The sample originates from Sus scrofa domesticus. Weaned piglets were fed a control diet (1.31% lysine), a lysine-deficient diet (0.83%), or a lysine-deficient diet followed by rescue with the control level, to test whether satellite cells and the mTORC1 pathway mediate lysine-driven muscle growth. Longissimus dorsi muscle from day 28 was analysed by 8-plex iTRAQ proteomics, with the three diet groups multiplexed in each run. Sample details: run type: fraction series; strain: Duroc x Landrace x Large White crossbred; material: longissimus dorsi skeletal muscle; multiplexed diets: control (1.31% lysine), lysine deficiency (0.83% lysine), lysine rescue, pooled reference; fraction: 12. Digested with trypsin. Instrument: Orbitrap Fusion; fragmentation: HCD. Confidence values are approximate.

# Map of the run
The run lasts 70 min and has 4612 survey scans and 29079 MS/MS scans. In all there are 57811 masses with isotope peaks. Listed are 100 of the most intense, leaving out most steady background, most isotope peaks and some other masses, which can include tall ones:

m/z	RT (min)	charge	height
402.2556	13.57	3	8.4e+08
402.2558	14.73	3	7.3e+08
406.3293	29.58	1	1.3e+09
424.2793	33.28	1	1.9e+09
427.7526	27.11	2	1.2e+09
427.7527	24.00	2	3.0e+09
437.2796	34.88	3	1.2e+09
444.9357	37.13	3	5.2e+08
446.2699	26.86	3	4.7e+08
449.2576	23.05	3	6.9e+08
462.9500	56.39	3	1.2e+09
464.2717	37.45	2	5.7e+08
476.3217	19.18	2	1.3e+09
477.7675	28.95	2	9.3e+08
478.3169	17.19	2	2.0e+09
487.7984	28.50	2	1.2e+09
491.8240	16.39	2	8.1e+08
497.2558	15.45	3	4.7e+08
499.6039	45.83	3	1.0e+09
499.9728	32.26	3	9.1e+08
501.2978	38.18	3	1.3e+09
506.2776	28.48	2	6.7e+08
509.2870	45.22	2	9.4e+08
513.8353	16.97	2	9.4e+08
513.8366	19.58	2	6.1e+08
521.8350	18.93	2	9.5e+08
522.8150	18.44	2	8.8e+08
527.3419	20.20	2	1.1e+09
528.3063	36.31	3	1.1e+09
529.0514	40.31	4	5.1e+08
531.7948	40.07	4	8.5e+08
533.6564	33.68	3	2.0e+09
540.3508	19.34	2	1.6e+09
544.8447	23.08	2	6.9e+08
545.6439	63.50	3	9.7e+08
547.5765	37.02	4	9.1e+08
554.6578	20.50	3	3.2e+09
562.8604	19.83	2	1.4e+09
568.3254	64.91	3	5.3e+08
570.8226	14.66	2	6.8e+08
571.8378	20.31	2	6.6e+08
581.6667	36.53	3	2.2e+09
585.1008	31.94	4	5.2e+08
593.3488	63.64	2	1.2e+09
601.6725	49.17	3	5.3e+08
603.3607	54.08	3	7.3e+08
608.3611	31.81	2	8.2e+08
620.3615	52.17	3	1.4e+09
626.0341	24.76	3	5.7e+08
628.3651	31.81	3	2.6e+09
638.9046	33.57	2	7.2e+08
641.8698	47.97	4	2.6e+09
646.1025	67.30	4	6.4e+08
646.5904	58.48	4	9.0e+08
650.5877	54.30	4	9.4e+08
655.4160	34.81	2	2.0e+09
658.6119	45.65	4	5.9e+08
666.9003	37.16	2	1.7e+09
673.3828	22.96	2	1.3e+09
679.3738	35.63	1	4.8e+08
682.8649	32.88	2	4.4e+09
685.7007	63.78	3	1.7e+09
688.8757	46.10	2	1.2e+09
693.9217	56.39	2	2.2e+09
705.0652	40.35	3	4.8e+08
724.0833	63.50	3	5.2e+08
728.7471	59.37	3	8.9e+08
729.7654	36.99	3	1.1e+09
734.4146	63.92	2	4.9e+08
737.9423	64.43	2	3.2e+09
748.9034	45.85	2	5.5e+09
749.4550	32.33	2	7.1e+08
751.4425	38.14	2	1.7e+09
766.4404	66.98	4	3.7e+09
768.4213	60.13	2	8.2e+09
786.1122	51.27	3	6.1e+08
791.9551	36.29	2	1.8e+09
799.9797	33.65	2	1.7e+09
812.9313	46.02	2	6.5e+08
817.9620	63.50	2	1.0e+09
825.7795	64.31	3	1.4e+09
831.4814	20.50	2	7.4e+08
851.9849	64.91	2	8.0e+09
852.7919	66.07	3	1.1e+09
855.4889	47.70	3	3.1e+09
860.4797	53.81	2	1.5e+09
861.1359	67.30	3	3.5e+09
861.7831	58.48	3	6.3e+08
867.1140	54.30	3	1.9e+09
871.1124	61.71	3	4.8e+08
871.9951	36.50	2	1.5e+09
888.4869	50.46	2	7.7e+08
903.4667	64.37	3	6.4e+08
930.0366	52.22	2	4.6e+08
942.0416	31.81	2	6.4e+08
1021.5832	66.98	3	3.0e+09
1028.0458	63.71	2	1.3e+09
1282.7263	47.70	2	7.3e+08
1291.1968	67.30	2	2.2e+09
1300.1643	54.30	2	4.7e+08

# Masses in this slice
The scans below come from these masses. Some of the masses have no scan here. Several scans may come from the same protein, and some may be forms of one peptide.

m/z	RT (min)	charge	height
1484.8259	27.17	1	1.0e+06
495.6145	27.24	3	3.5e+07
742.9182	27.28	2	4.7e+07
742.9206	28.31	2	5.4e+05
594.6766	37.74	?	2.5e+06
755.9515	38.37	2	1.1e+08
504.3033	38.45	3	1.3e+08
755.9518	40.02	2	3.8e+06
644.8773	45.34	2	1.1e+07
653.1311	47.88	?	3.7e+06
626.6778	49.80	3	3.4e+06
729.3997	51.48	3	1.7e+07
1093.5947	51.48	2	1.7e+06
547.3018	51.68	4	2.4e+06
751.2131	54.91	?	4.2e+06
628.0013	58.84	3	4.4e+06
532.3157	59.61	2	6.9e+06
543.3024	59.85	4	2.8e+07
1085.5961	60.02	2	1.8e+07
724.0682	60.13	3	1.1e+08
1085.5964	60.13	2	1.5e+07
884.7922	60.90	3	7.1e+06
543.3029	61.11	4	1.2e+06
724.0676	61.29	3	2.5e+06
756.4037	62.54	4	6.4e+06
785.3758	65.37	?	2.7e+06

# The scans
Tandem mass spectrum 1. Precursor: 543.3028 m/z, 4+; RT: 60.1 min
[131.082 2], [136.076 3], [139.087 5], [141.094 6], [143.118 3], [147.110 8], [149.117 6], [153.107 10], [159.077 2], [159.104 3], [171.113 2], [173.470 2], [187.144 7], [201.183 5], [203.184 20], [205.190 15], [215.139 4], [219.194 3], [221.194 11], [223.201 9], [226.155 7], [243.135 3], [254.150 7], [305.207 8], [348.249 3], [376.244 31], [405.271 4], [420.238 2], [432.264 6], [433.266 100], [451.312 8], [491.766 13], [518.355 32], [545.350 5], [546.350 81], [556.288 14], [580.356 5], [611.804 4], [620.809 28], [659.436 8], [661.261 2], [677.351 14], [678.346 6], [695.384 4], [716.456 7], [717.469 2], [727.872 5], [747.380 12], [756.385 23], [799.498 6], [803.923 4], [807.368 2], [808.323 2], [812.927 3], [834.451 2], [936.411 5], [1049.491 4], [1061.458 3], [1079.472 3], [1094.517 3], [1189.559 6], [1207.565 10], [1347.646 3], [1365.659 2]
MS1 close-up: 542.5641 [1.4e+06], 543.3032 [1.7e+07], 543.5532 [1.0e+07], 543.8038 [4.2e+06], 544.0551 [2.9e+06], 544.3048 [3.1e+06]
Putative IDs:
1) [iTRAQ8plex]-AGLLGTLEEMRDEK[iTRAQ8plex] [firm]
Peak labels:
mz,ion
131.082,int. GT-CO
143.118,int. GL-CO
159.077,int. GT
171.113,int. GL
187.144,int. TL-CO
215.139,int. TL
243.135,int. LE
348.249,a1
376.244,b1
405.271,a2
433.266,b2
451.312,y1
491.766,y5²⁺
518.355,a3
546.350,b3
556.288,y6²⁺
580.356,y2
611.804,y7-H2O²⁺
620.809,y7²⁺
659.436,b4
677.351,y8²⁺
678.346,y3-NH3
695.384,y3
716.456,b5
727.872,y9²⁺
747.380,y10-H2O²⁺
756.385,y10²⁺
799.498,b6-H2O
803.923,y11-H2O²⁺
812.927,y11²⁺
834.451,y4-NH3

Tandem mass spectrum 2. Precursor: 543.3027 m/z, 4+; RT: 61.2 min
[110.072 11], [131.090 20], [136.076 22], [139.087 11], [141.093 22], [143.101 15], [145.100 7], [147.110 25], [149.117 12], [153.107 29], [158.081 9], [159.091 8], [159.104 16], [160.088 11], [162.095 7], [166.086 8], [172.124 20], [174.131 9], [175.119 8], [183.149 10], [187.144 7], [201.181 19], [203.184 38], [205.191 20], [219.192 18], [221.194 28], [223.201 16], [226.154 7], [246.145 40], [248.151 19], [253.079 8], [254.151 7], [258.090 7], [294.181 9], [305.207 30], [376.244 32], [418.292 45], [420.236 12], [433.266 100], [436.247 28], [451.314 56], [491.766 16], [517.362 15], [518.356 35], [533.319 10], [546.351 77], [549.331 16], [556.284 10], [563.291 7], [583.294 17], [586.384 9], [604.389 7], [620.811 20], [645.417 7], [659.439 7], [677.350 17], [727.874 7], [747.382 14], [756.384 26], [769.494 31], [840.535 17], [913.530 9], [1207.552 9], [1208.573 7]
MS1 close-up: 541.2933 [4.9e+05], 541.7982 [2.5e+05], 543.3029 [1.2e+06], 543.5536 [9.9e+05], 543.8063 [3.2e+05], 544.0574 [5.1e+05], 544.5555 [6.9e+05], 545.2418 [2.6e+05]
The same precursor as scan 1. Shared peaks include scan 1's b4, y1, y5²⁺, y6²⁺, y7²⁺, y8²⁺, y9²⁺ and y10²⁺.
Putative IDs:
1) [iTRAQ8plex]-AGLLGTLEEMRDEK[iTRAQ8plex] [firm]
Peak labels:
mz,ion
376.244,b1
433.266,b2
451.314,y1
491.766,y5²⁺
518.356,a3
546.351,b3
556.284,y6²⁺
620.811,y7²⁺
659.439,b4
677.350,y8²⁺
727.874,y9²⁺
747.382,y10-H2O²⁺
756.384,y10²⁺

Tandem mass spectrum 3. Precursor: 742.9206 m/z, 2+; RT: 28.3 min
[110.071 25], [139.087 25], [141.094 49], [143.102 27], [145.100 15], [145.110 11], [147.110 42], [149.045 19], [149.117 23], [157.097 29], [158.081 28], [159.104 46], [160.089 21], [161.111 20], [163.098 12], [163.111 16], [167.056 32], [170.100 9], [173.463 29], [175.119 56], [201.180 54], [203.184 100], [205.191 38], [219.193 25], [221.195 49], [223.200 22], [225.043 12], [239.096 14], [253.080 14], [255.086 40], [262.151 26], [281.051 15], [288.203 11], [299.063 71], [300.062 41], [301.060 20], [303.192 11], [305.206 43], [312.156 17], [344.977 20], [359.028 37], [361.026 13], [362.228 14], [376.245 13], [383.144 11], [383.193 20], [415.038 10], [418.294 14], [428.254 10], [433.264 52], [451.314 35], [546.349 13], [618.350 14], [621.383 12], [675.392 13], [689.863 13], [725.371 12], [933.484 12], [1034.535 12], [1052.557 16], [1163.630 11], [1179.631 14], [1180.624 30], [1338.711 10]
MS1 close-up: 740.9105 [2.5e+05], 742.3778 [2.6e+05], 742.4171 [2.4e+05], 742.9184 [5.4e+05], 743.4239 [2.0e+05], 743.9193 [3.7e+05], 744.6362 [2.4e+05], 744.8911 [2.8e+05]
Putative IDs:
1) [iTRAQ8plex]-QLEEETK[iTRAQ8plex] [good]
Peak labels:
mz,ion
433.264,b1
451.314,y1
546.349,b2
675.392,b3
933.484,b5
1034.535,b6
1052.557,y6

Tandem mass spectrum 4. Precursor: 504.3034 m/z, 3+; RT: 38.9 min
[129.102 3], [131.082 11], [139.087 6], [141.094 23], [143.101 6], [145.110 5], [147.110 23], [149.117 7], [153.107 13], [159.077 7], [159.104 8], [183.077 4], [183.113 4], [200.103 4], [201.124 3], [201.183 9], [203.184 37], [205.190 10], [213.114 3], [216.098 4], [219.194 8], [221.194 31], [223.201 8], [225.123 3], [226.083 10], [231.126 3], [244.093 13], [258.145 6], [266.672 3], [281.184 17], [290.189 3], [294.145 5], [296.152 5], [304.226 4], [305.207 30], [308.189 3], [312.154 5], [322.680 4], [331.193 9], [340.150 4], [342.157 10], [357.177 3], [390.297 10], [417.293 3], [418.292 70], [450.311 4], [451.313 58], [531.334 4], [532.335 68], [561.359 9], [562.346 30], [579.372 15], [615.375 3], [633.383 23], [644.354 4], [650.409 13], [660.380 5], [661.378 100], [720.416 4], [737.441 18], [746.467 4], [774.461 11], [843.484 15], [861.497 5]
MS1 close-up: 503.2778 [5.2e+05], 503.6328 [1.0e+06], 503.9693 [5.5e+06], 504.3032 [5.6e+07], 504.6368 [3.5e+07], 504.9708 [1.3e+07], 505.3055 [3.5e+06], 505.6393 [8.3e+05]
Putative IDs:
1) [iTRAQ8plex]-INELSAQK[iTRAQ8plex] [firm]
Peak labels:
mz,ion
131.082,int. SA-CO
159.077,int. SA
183.113,int. LS-H2O
200.103,int. AQ
201.124,int. LS
216.098,int. NE-CO
226.083,int. NE-H2O
244.093,int. NE
290.189,y2²⁺
390.297,a1
418.292,b1
451.313,y1
532.335,b2
561.359,y2-H2O
562.346,y2-NH3
579.372,y2
633.383,a3
644.354,b3-NH3
650.409,y3
661.378,b3
720.416,y4-NH3
737.441,y4
746.467,a4
774.461,b4
843.484,b5-H2O
861.497,b5

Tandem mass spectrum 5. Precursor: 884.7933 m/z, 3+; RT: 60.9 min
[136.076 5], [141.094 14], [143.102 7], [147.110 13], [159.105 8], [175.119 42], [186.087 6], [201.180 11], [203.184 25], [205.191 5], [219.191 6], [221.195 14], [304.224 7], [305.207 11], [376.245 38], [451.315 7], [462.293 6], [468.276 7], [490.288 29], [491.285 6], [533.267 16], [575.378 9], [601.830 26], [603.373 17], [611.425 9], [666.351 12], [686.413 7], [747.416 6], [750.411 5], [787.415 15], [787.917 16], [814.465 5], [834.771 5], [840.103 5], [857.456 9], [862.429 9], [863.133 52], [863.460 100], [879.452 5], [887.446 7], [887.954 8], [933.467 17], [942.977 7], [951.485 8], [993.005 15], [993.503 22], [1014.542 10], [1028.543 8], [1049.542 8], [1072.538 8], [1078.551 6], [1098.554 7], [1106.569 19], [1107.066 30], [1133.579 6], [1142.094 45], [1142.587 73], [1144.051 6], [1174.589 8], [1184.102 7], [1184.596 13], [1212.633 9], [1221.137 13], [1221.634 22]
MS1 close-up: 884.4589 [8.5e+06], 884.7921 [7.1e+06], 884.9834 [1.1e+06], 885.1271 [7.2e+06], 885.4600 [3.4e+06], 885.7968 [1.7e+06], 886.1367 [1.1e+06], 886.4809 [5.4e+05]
Putative IDs:
1) [iTRAQ8plex]-ANLM[Oxidation]QAEIEELRASLEQTER isolated at M+1 [firm]
Peak labels:
mz,ion
175.119,y1
376.245,b1
462.293,a2
490.288,b2
533.267,y4
575.378,a3
601.830,y10²⁺
603.373,b3
666.351,y11²⁺
686.413,b4-CH4SO
750.411,b4
787.415,y13²⁺
787.917,y13²⁺ 13C
862.429,y7
887.446,y15²⁺
887.954,y15²⁺ 13C
933.467,y8
942.977,y16-NH3²⁺
951.485,y16²⁺
1072.538,y9-NH3
1078.551,b7
1174.589,b18²⁺

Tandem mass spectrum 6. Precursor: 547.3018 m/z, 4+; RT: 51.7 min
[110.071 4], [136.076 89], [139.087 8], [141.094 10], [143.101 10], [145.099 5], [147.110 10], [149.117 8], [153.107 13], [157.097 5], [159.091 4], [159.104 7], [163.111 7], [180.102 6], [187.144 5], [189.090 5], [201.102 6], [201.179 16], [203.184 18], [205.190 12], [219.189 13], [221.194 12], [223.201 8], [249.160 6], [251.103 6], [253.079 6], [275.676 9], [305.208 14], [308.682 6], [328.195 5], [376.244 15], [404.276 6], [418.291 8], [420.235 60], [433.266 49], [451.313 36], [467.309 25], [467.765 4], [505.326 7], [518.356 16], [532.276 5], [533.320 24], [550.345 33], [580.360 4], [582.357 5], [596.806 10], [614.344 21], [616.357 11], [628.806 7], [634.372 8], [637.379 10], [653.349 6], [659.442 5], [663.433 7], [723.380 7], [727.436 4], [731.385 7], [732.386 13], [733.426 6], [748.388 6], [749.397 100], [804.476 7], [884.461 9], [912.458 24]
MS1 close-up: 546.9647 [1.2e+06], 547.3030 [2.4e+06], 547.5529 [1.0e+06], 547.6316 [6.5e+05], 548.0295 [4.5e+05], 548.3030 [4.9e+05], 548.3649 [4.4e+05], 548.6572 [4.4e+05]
Against scan 1, this peptide measures about 16.00 Da heavier. Recurring here: scan 1's b1, b2, b4, y1 and y2. Shifted by that mass, divided by the ion's charge: scan 1's y7²⁺ to 628.806.
Putative IDs:
1) [iTRAQ8plex]-AGLLGTLEEM[Oxidation]RDEK[iTRAQ8plex] [good]
Peak labels:
mz,ion
305.208,whole tag
376.244,b1
433.266,b2
451.313,y1
518.356,a3
580.360,y2
596.806,y7-CH4SO²⁺
628.806,y7²⁺
659.442,b4

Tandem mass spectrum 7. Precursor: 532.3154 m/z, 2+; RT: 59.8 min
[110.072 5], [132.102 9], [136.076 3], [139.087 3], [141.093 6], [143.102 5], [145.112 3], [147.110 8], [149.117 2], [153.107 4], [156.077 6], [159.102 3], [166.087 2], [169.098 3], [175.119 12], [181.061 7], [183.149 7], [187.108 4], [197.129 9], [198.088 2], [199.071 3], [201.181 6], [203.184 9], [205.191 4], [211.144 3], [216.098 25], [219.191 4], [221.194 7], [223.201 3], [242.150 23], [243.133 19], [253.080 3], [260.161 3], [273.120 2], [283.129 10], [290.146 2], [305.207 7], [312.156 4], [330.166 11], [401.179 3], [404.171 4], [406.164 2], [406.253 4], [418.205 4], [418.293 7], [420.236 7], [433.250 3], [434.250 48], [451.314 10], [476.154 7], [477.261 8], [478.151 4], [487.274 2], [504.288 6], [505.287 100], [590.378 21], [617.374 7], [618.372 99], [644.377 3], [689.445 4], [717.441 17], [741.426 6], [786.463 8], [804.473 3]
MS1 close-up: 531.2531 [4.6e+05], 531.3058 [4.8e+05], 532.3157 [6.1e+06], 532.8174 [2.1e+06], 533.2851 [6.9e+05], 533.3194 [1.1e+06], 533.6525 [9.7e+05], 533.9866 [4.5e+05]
Putative IDs:
1) [iTRAQ8plex]-EALVSQL [firm]
Peak labels:
mz,ion
132.102,y1
169.098,int. VS-H2O
187.108,int. VS
198.088,int. SQ-H2O
216.098,int. SQ
242.150,y2-H2O
243.133,y2-NH3
260.161,y2
330.166,y3-NH3
406.253,a1
434.250,b1
487.274,b2-H2O
505.287,b2
590.378,a3
618.372,b3
689.445,a4
717.441,b4
786.463,b5-H2O
804.473,b5

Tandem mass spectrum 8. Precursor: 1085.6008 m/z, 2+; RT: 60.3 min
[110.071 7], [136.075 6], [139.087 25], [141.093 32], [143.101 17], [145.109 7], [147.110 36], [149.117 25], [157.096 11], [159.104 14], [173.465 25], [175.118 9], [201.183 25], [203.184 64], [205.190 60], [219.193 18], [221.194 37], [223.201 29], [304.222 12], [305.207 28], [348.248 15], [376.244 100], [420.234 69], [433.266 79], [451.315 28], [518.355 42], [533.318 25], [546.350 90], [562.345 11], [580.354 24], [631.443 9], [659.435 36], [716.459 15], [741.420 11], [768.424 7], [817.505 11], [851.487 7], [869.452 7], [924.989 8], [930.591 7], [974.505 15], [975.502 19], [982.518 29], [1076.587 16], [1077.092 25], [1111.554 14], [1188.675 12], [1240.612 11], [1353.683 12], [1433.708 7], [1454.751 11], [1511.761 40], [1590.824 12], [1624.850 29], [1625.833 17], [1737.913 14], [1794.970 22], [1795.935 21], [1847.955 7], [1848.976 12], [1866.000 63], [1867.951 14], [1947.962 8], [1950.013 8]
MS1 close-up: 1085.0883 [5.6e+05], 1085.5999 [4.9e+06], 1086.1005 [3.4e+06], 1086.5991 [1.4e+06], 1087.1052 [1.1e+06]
The same neutral mass as scan 1, in a different charge state and at about the same time. Shared peaks include scan 1's b1, b2, b3, b4, b5, y1 and y2.
Putative IDs:
1) [iTRAQ8plex]-AGLLGTLEEMRDEK[iTRAQ8plex] [firm]
Peak labels:
mz,ion
348.248,a1
376.244,b1
433.266,b2
451.315,y1
518.355,a3
546.350,b3
562.345,y2-H2O
580.354,y2
631.443,a4
659.435,b4
716.459,b5
817.505,b6
851.487,y4
869.452,y12²⁺
930.591,b7
982.518,y5
1076.587,precursor-H2O²⁺
1077.092,precursor-NH3²⁺
1111.554,y6
1188.675,b9
1240.612,y7
1353.683,y8
1454.751,y9
1511.761,y10
1590.824,b12
1624.850,y11
1737.913,y12
1794.970,y13

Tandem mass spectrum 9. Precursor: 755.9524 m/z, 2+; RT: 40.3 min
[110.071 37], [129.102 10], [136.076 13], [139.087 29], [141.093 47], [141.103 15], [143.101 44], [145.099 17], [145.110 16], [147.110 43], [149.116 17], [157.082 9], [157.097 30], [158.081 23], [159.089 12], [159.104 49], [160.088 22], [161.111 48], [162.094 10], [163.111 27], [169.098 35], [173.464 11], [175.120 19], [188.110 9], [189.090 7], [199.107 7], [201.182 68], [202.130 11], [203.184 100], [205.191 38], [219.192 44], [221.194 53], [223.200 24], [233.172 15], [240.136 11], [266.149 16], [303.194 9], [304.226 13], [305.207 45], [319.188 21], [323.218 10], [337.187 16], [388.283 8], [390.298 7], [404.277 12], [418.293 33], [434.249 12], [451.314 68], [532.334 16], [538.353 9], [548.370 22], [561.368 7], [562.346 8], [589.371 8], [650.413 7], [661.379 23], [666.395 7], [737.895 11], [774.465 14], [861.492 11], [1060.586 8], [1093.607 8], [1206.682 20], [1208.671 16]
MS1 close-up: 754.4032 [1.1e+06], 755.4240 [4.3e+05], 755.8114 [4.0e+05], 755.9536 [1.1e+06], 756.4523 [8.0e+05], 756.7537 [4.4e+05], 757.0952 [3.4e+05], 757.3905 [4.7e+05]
The same neutral mass as scan 4, at another charge. Shared peaks include scan 4's b1, b2, b3, b4, b5, y1 and y3.
Putative IDs:
1) [iTRAQ8plex]-INELSAQK[iTRAQ8plex] [tentative]
Peak labels:
mz,ion
390.298,a1
418.293,b1
451.314,y1
532.334,b2
562.346,y2-NH3
650.413,y3
661.379,b3
774.465,b4
861.492,b5
1060.586,b7
1093.607,y7

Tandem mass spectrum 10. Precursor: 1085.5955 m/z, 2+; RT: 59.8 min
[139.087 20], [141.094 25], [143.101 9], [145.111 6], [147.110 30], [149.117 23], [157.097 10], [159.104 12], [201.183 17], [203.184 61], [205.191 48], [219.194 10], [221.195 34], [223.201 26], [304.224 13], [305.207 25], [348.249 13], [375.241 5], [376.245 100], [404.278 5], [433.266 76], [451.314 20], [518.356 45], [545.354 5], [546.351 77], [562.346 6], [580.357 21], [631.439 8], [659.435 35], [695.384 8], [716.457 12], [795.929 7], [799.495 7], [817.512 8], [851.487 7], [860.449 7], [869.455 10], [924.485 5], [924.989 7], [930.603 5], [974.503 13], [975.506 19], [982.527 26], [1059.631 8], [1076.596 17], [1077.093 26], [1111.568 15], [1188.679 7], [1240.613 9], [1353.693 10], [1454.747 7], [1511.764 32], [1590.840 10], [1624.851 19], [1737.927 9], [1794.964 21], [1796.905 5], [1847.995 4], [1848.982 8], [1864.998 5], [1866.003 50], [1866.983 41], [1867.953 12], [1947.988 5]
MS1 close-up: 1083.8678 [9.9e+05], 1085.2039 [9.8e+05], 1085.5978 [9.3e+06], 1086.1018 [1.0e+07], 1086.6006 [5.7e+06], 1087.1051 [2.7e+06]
The same neutral mass as scan 2, in a different charge state. The peaks in common include scan 2's b1, b2, b3, b4 and y1.
Putative IDs:
1) [iTRAQ8plex]-AGLLGTLEEMRDEK[iTRAQ8plex] [firm]
Peak labels:
mz,ion
348.249,a1
376.245,b1
433.266,b2
451.314,y1
518.356,a3
546.351,b3
562.346,y2-H2O
580.357,y2
631.439,a4
659.435,b4
695.384,y3
716.457,b5
795.929,b12²⁺
799.495,b6-H2O
817.512,b6
851.487,y4
860.449,b13²⁺
869.455,y12²⁺
930.603,b7
982.527,y5
1059.631,b8
1076.596,precursor-H2O²⁺
1077.093,precursor-NH3²⁺
1111.568,y6
1188.679,b9
1240.613,y7
1353.693,y8
1454.747,y9
1511.764,y10
1590.840,b12
1624.851,y11
1737.927,y12
1794.964,y13

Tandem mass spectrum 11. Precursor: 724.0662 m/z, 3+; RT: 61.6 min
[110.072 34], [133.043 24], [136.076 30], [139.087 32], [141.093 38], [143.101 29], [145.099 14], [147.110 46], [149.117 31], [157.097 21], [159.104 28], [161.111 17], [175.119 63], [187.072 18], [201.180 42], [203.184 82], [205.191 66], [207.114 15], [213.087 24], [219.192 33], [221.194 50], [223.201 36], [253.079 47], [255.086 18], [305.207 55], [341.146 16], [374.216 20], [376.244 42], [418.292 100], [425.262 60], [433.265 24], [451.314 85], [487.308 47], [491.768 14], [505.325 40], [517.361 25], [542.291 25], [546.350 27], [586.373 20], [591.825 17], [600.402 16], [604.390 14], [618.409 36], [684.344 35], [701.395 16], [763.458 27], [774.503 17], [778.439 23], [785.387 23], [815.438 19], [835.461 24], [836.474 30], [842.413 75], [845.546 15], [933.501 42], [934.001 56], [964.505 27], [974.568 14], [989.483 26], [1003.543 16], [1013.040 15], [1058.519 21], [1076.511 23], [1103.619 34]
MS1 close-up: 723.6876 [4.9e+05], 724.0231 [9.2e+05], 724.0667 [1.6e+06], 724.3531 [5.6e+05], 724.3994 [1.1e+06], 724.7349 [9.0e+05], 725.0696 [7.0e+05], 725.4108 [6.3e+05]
The same neutral mass as scan 10, in a different charge state, but 2 min later. The peaks in common include scan 10's b1, b2, b3 and y1.
Putative IDs:
1) [iTRAQ8plex]-AGLLGTLEEMRDEK[iTRAQ8plex] [good]
Peak labels:
mz,ion
305.207,whole tag
376.244,b1
433.265,b2
451.314,y1
491.768,y5²⁺
546.350,b3
964.505,y5-H2O

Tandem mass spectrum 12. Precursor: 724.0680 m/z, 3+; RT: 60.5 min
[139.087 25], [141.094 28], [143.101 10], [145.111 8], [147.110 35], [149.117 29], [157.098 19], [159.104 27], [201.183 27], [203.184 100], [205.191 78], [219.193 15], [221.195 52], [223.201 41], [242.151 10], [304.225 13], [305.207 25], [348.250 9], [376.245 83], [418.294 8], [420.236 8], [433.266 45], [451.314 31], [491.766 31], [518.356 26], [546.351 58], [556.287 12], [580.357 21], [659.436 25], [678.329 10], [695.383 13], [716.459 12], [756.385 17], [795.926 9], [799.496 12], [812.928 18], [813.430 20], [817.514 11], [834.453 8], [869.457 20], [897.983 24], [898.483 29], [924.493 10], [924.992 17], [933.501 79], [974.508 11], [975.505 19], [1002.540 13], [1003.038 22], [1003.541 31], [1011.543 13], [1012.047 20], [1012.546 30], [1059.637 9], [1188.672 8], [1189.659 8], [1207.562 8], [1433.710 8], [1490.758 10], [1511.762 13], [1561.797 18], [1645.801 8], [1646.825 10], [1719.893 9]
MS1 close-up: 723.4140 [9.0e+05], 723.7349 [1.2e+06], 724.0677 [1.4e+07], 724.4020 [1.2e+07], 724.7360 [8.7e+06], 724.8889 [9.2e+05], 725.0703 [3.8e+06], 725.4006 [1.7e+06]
Same neutral mass as scan 1, in a different charge state and at about the same time. Shared peaks include scan 1's b5, y1, y2, y3, y5²⁺, y6²⁺, y10²⁺ and y11²⁺.
Putative IDs:
1) [iTRAQ8plex]-AGLLGTLEEMRDEK[iTRAQ8plex] [firm]
Peak labels:
mz,ion
348.250,a1
376.245,b1
433.266,b2
451.314,y1
491.766,y5²⁺
518.356,a3
546.351,b3
556.287,y6²⁺
580.357,y2
659.436,b4
695.383,y3
716.459,b5
756.385,y10²⁺
795.926,b12²⁺
799.496,b6-H2O
812.928,y11²⁺
813.430,y11²⁺ 13C
817.514,b6
834.453,y4-NH3
869.457,y12²⁺
897.983,y13²⁺
898.483,y13²⁺ 13C
1059.637,b8
1188.672,b9
1511.762,y10
1719.893,b13

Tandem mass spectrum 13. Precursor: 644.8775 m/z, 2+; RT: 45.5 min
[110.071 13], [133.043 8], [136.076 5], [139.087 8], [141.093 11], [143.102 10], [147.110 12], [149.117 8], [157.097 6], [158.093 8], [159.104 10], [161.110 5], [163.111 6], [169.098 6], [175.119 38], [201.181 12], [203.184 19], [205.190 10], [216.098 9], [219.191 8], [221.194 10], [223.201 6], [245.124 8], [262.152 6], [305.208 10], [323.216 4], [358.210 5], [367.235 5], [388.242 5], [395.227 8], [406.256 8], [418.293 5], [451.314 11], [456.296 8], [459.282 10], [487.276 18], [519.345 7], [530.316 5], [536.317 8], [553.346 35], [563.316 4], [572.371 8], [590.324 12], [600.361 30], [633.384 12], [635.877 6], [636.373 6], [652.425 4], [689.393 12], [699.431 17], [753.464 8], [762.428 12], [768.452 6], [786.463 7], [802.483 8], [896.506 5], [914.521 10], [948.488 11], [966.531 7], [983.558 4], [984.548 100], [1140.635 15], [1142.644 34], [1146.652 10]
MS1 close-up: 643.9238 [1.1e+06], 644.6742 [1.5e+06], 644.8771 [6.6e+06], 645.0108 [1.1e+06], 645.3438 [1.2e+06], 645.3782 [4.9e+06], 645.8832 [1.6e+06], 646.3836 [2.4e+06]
Putative IDs:
1) [iTRAQ8plex]-E[Dehydrated]ALVSQLSR [good]
Peak labels:
mz,ion
158.093,y1-NH3
175.119,y1
245.124,y2-NH3
262.152,y2
358.210,y3-NH3
459.282,a2
487.276,b2
572.371,a3
590.324,y5
600.361,b3
635.877,precursor-H2O²⁺
636.373,precursor-NH3²⁺
689.393,y6
699.431,b4
768.452,b5-H2O
786.463,b5
802.483,y7
896.506,b6-H2O
914.521,b6

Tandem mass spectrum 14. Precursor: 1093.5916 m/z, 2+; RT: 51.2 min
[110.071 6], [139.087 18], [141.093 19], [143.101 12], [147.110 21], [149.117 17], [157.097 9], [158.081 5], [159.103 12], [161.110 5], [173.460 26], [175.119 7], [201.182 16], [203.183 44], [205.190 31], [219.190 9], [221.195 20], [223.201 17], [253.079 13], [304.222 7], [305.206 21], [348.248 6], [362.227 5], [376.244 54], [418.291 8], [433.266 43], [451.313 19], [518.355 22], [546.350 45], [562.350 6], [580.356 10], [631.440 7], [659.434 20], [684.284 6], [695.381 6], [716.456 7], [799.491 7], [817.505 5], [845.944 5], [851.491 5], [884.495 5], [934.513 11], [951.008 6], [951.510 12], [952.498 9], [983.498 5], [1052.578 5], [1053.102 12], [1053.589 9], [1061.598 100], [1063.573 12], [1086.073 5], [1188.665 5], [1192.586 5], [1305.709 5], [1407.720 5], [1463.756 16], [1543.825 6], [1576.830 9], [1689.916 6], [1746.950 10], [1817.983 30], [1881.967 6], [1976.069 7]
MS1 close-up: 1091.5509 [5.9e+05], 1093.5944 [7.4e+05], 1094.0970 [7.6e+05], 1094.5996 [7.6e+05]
The same neutral mass as scan 6, at another charge and at about the same time. Shared peaks include that scan's b1, b2, b4, y1 and y2.
Putative IDs:
1) [iTRAQ8plex]-AGLLGTLEEM[Oxidation]RDEK[iTRAQ8plex] [firm]
Peak labels:
mz,ion
348.248,a1
376.244,b1
433.266,b2
451.313,y1
518.355,a3
546.350,b3
562.350,y2-H2O
580.356,y2
631.440,a4
659.434,b4
695.381,y3
716.456,b5
799.491,b6-H2O
817.505,b6
851.491,y4
934.513,y5-CH4SO
1061.598,precursor-CH4SO²⁺
1188.665,b9
1463.756,y10-CH4SO
1576.830,y11-CH4SO
1689.916,y12-CH4SO
1746.950,y13-CH4SO

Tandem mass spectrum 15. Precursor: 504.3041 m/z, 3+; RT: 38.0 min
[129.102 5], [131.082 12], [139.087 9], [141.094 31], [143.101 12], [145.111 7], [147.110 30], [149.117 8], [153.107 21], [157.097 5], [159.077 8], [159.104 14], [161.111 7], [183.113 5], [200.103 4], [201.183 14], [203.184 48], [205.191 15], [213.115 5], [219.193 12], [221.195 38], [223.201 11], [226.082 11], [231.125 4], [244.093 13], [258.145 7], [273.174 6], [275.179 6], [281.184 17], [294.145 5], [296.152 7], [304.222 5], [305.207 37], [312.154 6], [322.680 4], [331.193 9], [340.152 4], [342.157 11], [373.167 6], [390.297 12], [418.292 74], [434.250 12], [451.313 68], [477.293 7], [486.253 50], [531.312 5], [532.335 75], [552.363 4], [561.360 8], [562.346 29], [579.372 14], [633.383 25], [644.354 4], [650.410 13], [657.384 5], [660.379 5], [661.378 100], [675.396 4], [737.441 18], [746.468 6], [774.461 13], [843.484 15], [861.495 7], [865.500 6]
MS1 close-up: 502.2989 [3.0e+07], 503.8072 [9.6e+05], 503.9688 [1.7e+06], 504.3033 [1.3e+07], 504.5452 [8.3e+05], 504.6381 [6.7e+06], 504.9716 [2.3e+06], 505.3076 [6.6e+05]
The same precursor as scan 4. Recurring here: scan 4's b2, b3, b4, b5, y1, y2, y3 and y4.
Putative IDs:
1) [iTRAQ8plex]-INELSAQK[iTRAQ8plex] [firm]
Peak labels:
mz,ion
200.103,int. AQ
226.082,int. NE-H2O
244.093,int. NE
390.297,a1
418.292,b1
451.313,y1
532.335,b2
561.360,y2-H2O
562.346,y2-NH3
579.372,y2
633.383,a3
644.354,b3-NH3
650.410,y3
661.378,b3
737.441,y4
746.468,a4
774.461,b4
843.484,b5-H2O
861.495,b5

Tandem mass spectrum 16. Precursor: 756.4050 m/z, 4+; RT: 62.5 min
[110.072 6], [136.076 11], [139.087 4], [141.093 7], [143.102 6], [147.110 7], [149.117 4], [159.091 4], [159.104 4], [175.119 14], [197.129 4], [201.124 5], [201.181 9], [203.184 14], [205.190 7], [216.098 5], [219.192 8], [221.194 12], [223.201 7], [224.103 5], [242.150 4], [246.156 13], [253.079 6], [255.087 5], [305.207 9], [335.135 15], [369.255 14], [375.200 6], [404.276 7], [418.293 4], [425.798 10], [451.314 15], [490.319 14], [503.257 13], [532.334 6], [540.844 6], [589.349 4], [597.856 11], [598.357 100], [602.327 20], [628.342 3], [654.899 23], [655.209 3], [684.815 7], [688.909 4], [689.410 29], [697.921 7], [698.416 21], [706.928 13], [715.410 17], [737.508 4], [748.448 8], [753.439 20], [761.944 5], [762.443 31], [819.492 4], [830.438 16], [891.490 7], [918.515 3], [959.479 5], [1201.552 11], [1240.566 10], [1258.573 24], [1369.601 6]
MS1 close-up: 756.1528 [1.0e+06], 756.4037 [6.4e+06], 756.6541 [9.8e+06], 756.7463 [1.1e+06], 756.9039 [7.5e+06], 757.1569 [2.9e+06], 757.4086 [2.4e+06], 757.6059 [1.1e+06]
Putative IDs:
1) [iTRAQ8plex]-K[iTRAQ8plex]LETDISQIQGE[Dehydrated]MEDIVQEAR [good]
Peak labels:
mz,ion
175.119,y1
201.124,int. IS
216.098,int. SQ
242.150,int. QI
246.156,y2
369.255,b1²⁺
375.200,y3
425.798,b2²⁺
490.319,b3²⁺
503.257,y4
532.334,b4-NH3²⁺
540.844,b4²⁺
589.349,b5-H2O²⁺
598.357,b5²⁺
602.327,y5
654.899,b6²⁺
684.815,y12-H2O²⁺
689.410,b7-H2O²⁺
698.416,b7²⁺
715.410,y6
737.508,b1
753.439,b8-H2O²⁺
762.443,b8²⁺
830.438,y7
959.479,y8
1201.552,y10
1240.566,y11-H2O
1258.573,y11
1369.601,y12-NH3

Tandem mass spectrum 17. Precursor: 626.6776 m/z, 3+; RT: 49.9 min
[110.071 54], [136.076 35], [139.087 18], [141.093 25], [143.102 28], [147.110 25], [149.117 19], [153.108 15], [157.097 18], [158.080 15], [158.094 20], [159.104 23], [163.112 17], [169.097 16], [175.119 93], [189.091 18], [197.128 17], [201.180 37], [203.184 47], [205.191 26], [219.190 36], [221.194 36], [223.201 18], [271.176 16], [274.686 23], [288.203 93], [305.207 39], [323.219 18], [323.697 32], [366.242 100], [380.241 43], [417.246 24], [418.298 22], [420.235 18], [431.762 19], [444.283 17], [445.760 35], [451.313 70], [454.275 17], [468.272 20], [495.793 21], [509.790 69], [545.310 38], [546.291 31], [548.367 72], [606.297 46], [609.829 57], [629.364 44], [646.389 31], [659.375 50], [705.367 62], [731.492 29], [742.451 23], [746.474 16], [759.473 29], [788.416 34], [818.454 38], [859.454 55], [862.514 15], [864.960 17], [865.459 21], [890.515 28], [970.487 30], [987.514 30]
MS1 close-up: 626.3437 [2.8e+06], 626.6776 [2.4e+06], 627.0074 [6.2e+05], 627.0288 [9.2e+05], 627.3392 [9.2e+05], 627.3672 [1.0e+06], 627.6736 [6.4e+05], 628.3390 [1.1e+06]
Putative IDs:
1) [iTRAQ8plex]-RANLMQAEIEELR isolated at M+1 [firm]
Peak labels:
mz,ion
158.094,y1-NH3
175.119,y1
271.176,y2-NH3
288.203,y2
323.697,b3²⁺
380.241,b4²⁺
417.246,y3
445.760,b5²⁺
509.790,b6²⁺
545.310,b7²⁺
546.291,y4
609.829,b8²⁺
629.364,b3-NH3
646.389,b3
659.375,y5
742.451,b4-NH3
759.473,b4
788.416,y6
859.454,y7
890.515,b5
970.487,y8-NH3
987.514,y8

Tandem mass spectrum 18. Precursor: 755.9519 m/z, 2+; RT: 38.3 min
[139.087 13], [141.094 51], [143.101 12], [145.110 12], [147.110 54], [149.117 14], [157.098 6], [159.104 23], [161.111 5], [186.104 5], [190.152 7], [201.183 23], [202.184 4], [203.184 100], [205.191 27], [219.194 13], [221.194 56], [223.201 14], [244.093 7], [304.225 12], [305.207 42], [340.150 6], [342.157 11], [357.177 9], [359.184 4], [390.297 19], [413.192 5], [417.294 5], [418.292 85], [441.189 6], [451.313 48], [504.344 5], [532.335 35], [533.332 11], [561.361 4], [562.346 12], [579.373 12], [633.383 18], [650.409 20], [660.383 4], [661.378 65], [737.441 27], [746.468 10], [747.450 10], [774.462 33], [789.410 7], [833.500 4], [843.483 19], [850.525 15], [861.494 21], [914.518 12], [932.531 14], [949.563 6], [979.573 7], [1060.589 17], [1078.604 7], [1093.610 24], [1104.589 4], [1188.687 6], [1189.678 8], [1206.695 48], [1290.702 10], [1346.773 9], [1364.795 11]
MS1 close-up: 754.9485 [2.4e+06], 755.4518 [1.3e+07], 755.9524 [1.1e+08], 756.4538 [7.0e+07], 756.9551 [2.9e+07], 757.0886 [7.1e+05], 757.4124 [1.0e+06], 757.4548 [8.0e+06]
The same neutral mass as scan 4, in a different charge state. The peaks in common include that scan's b2, b3, b4, b5, y1, y2, y3 and y4.
Putative IDs:
1) [iTRAQ8plex]-INELSAQK[iTRAQ8plex] [firm]
Peak labels:
mz,ion
244.093,int. NE
357.177,int. NEL
390.297,a1
418.292,b1
451.313,y1
504.344,a2
532.335,b2
561.361,y2-H2O
562.346,y2-NH3
579.373,y2
633.383,a3
650.409,y3
661.378,b3
737.441,y4
746.468,a4
774.462,b4
833.500,y5-NH3
843.483,b5-H2O
850.525,y5
861.494,b5
914.518,b6-H2O
932.531,b6
979.573,y6
1060.589,b7
1093.610,y7

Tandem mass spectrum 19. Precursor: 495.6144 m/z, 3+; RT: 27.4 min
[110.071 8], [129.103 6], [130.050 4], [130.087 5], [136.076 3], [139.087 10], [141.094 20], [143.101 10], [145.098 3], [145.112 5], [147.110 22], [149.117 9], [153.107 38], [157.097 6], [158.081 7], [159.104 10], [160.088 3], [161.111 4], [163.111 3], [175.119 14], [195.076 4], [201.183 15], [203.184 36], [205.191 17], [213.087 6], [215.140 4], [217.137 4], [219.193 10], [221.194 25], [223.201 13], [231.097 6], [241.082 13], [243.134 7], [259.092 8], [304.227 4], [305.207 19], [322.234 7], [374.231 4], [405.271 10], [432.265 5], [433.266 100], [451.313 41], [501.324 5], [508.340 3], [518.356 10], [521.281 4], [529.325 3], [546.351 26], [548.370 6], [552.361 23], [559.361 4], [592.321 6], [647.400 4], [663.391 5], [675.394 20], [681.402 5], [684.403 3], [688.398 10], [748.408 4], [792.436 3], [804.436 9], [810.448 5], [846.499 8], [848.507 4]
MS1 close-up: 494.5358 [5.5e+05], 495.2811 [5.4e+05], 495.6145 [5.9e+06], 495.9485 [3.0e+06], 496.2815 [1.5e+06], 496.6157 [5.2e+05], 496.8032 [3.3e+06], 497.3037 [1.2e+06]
Same neutral mass as scan 3, in a different charge state. Shared peaks include that scan's b1, b2, b3 and y1.
Putative IDs:
1) [iTRAQ8plex]-QLEEETK[iTRAQ8plex] [firm]
Peak labels:
mz,ion
405.271,a1
433.266,b1
451.313,y1
518.356,a2
529.325,b2-NH3
546.351,b2
552.361,y2
647.400,a3
663.391,y3-H2O
675.394,b3
681.402,y3
792.436,y4-H2O
804.436,b4
810.448,y4

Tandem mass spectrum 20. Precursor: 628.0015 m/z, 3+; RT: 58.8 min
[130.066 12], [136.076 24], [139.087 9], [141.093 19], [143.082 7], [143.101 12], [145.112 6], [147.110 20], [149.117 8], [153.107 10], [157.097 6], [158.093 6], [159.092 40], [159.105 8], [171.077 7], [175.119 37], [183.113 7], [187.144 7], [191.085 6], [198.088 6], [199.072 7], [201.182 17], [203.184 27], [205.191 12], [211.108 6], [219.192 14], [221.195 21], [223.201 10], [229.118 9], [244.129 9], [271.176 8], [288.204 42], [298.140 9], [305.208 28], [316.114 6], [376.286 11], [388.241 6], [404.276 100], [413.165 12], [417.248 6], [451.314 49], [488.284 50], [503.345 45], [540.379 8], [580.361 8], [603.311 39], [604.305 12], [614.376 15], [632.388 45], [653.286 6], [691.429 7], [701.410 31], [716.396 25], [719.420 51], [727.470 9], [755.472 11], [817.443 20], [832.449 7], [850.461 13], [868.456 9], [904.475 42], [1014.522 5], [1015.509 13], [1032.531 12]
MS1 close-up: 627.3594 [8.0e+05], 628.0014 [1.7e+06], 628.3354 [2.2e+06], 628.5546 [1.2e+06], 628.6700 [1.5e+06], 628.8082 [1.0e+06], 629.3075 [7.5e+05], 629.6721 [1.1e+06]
Putative IDs:
1) [iTRAQ8plex]-VVESMQSTLDAEIR [firm]
Peak labels:
mz,ion
158.093,y1-NH3
175.119,y1
211.108,int. VE-H2O
229.118,int. VE
271.176,y2-NH3
288.204,y2
316.114,int. DAE
376.286,a1
417.248,y3
488.284,y4
503.345,b2
603.311,y5
614.376,b3-H2O
632.388,b3
691.429,a4
701.410,b4-H2O
716.396,y6
719.420,b4
817.443,y7
832.449,b5-H2O
850.461,b5
904.475,y8
1014.522,y9-H2O
1015.509,y9-NH3
1032.531,y9

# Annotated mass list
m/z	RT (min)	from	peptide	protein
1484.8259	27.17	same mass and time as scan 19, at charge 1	[iTRAQ8plex]-QLEEETK[iTRAQ8plex]	MYH4
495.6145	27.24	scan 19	[iTRAQ8plex]-QLEEETK[iTRAQ8plex]	MYH4
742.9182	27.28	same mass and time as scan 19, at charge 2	[iTRAQ8plex]-QLEEETK[iTRAQ8plex]	MYH4
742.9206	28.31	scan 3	[iTRAQ8plex]-QLEEETK[iTRAQ8plex]	MYH4
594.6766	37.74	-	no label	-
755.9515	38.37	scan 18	[iTRAQ8plex]-INELSAQK[iTRAQ8plex]	MYH4
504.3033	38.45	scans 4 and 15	[iTRAQ8plex]-INELSAQK[iTRAQ8plex]	MYH4
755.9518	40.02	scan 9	[iTRAQ8plex]-INELSAQK[iTRAQ8plex] (uncertain)	MYH4, if the peptide is right
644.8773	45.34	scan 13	[iTRAQ8plex]-E[Dehydrated]ALVSQLSR	MYH4 (or a close relative)
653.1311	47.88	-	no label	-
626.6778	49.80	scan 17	[iTRAQ8plex]-RANLMQAEIEELR isolated at M+1	MYH4
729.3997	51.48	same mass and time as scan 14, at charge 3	[iTRAQ8plex]-AGLLGTLEEM[Oxidation]RDEK[iTRAQ8plex]	MYH4
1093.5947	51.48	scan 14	[iTRAQ8plex]-AGLLGTLEEM[Oxidation]RDEK[iTRAQ8plex]	MYH4
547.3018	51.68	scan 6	[iTRAQ8plex]-AGLLGTLEEM[Oxidation]RDEK[iTRAQ8plex]	MYH4
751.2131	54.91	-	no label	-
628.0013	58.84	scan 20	[iTRAQ8plex]-VVESMQSTLDAEIR	MYH4
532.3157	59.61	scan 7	[iTRAQ8plex]-EALVSQL	MYH4 (or a close relative)
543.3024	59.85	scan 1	[iTRAQ8plex]-AGLLGTLEEMRDEK[iTRAQ8plex]	MYH4
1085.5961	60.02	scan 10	[iTRAQ8plex]-AGLLGTLEEMRDEK[iTRAQ8plex]	MYH4
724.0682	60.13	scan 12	[iTRAQ8plex]-AGLLGTLEEMRDEK[iTRAQ8plex]	MYH4
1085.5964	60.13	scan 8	[iTRAQ8plex]-AGLLGTLEEMRDEK[iTRAQ8plex]	MYH4
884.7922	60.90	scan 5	[iTRAQ8plex]-ANLM[Oxidation]QAEIEELRASLEQTER isolated at M+1	MYH4
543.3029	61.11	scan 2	[iTRAQ8plex]-AGLLGTLEEMRDEK[iTRAQ8plex]	MYH4
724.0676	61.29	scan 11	[iTRAQ8plex]-AGLLGTLEEMRDEK[iTRAQ8plex]	MYH4
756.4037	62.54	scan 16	[iTRAQ8plex]-K[iTRAQ8plex]LETDISQIQGE[Dehydrated]MEDIVQEAR	MYH4
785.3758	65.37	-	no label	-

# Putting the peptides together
- Scans 1, 2, 3, 4, 5, 6, 7, 8, 10, 11, 12, 13, 14, 15, 16, 17, 18, 19 and 20: 9 peptides of Myosin-4 (MYH4, Q9TV62). These scans cover residues 769-782, 1272-1279, 1297-1305, 1320-1326, 1595-1608, 1679-1699 and 1731-1751 of its 1937 residues. 2 of the peptides could also come from a close relative. Scan 9 may belong here too.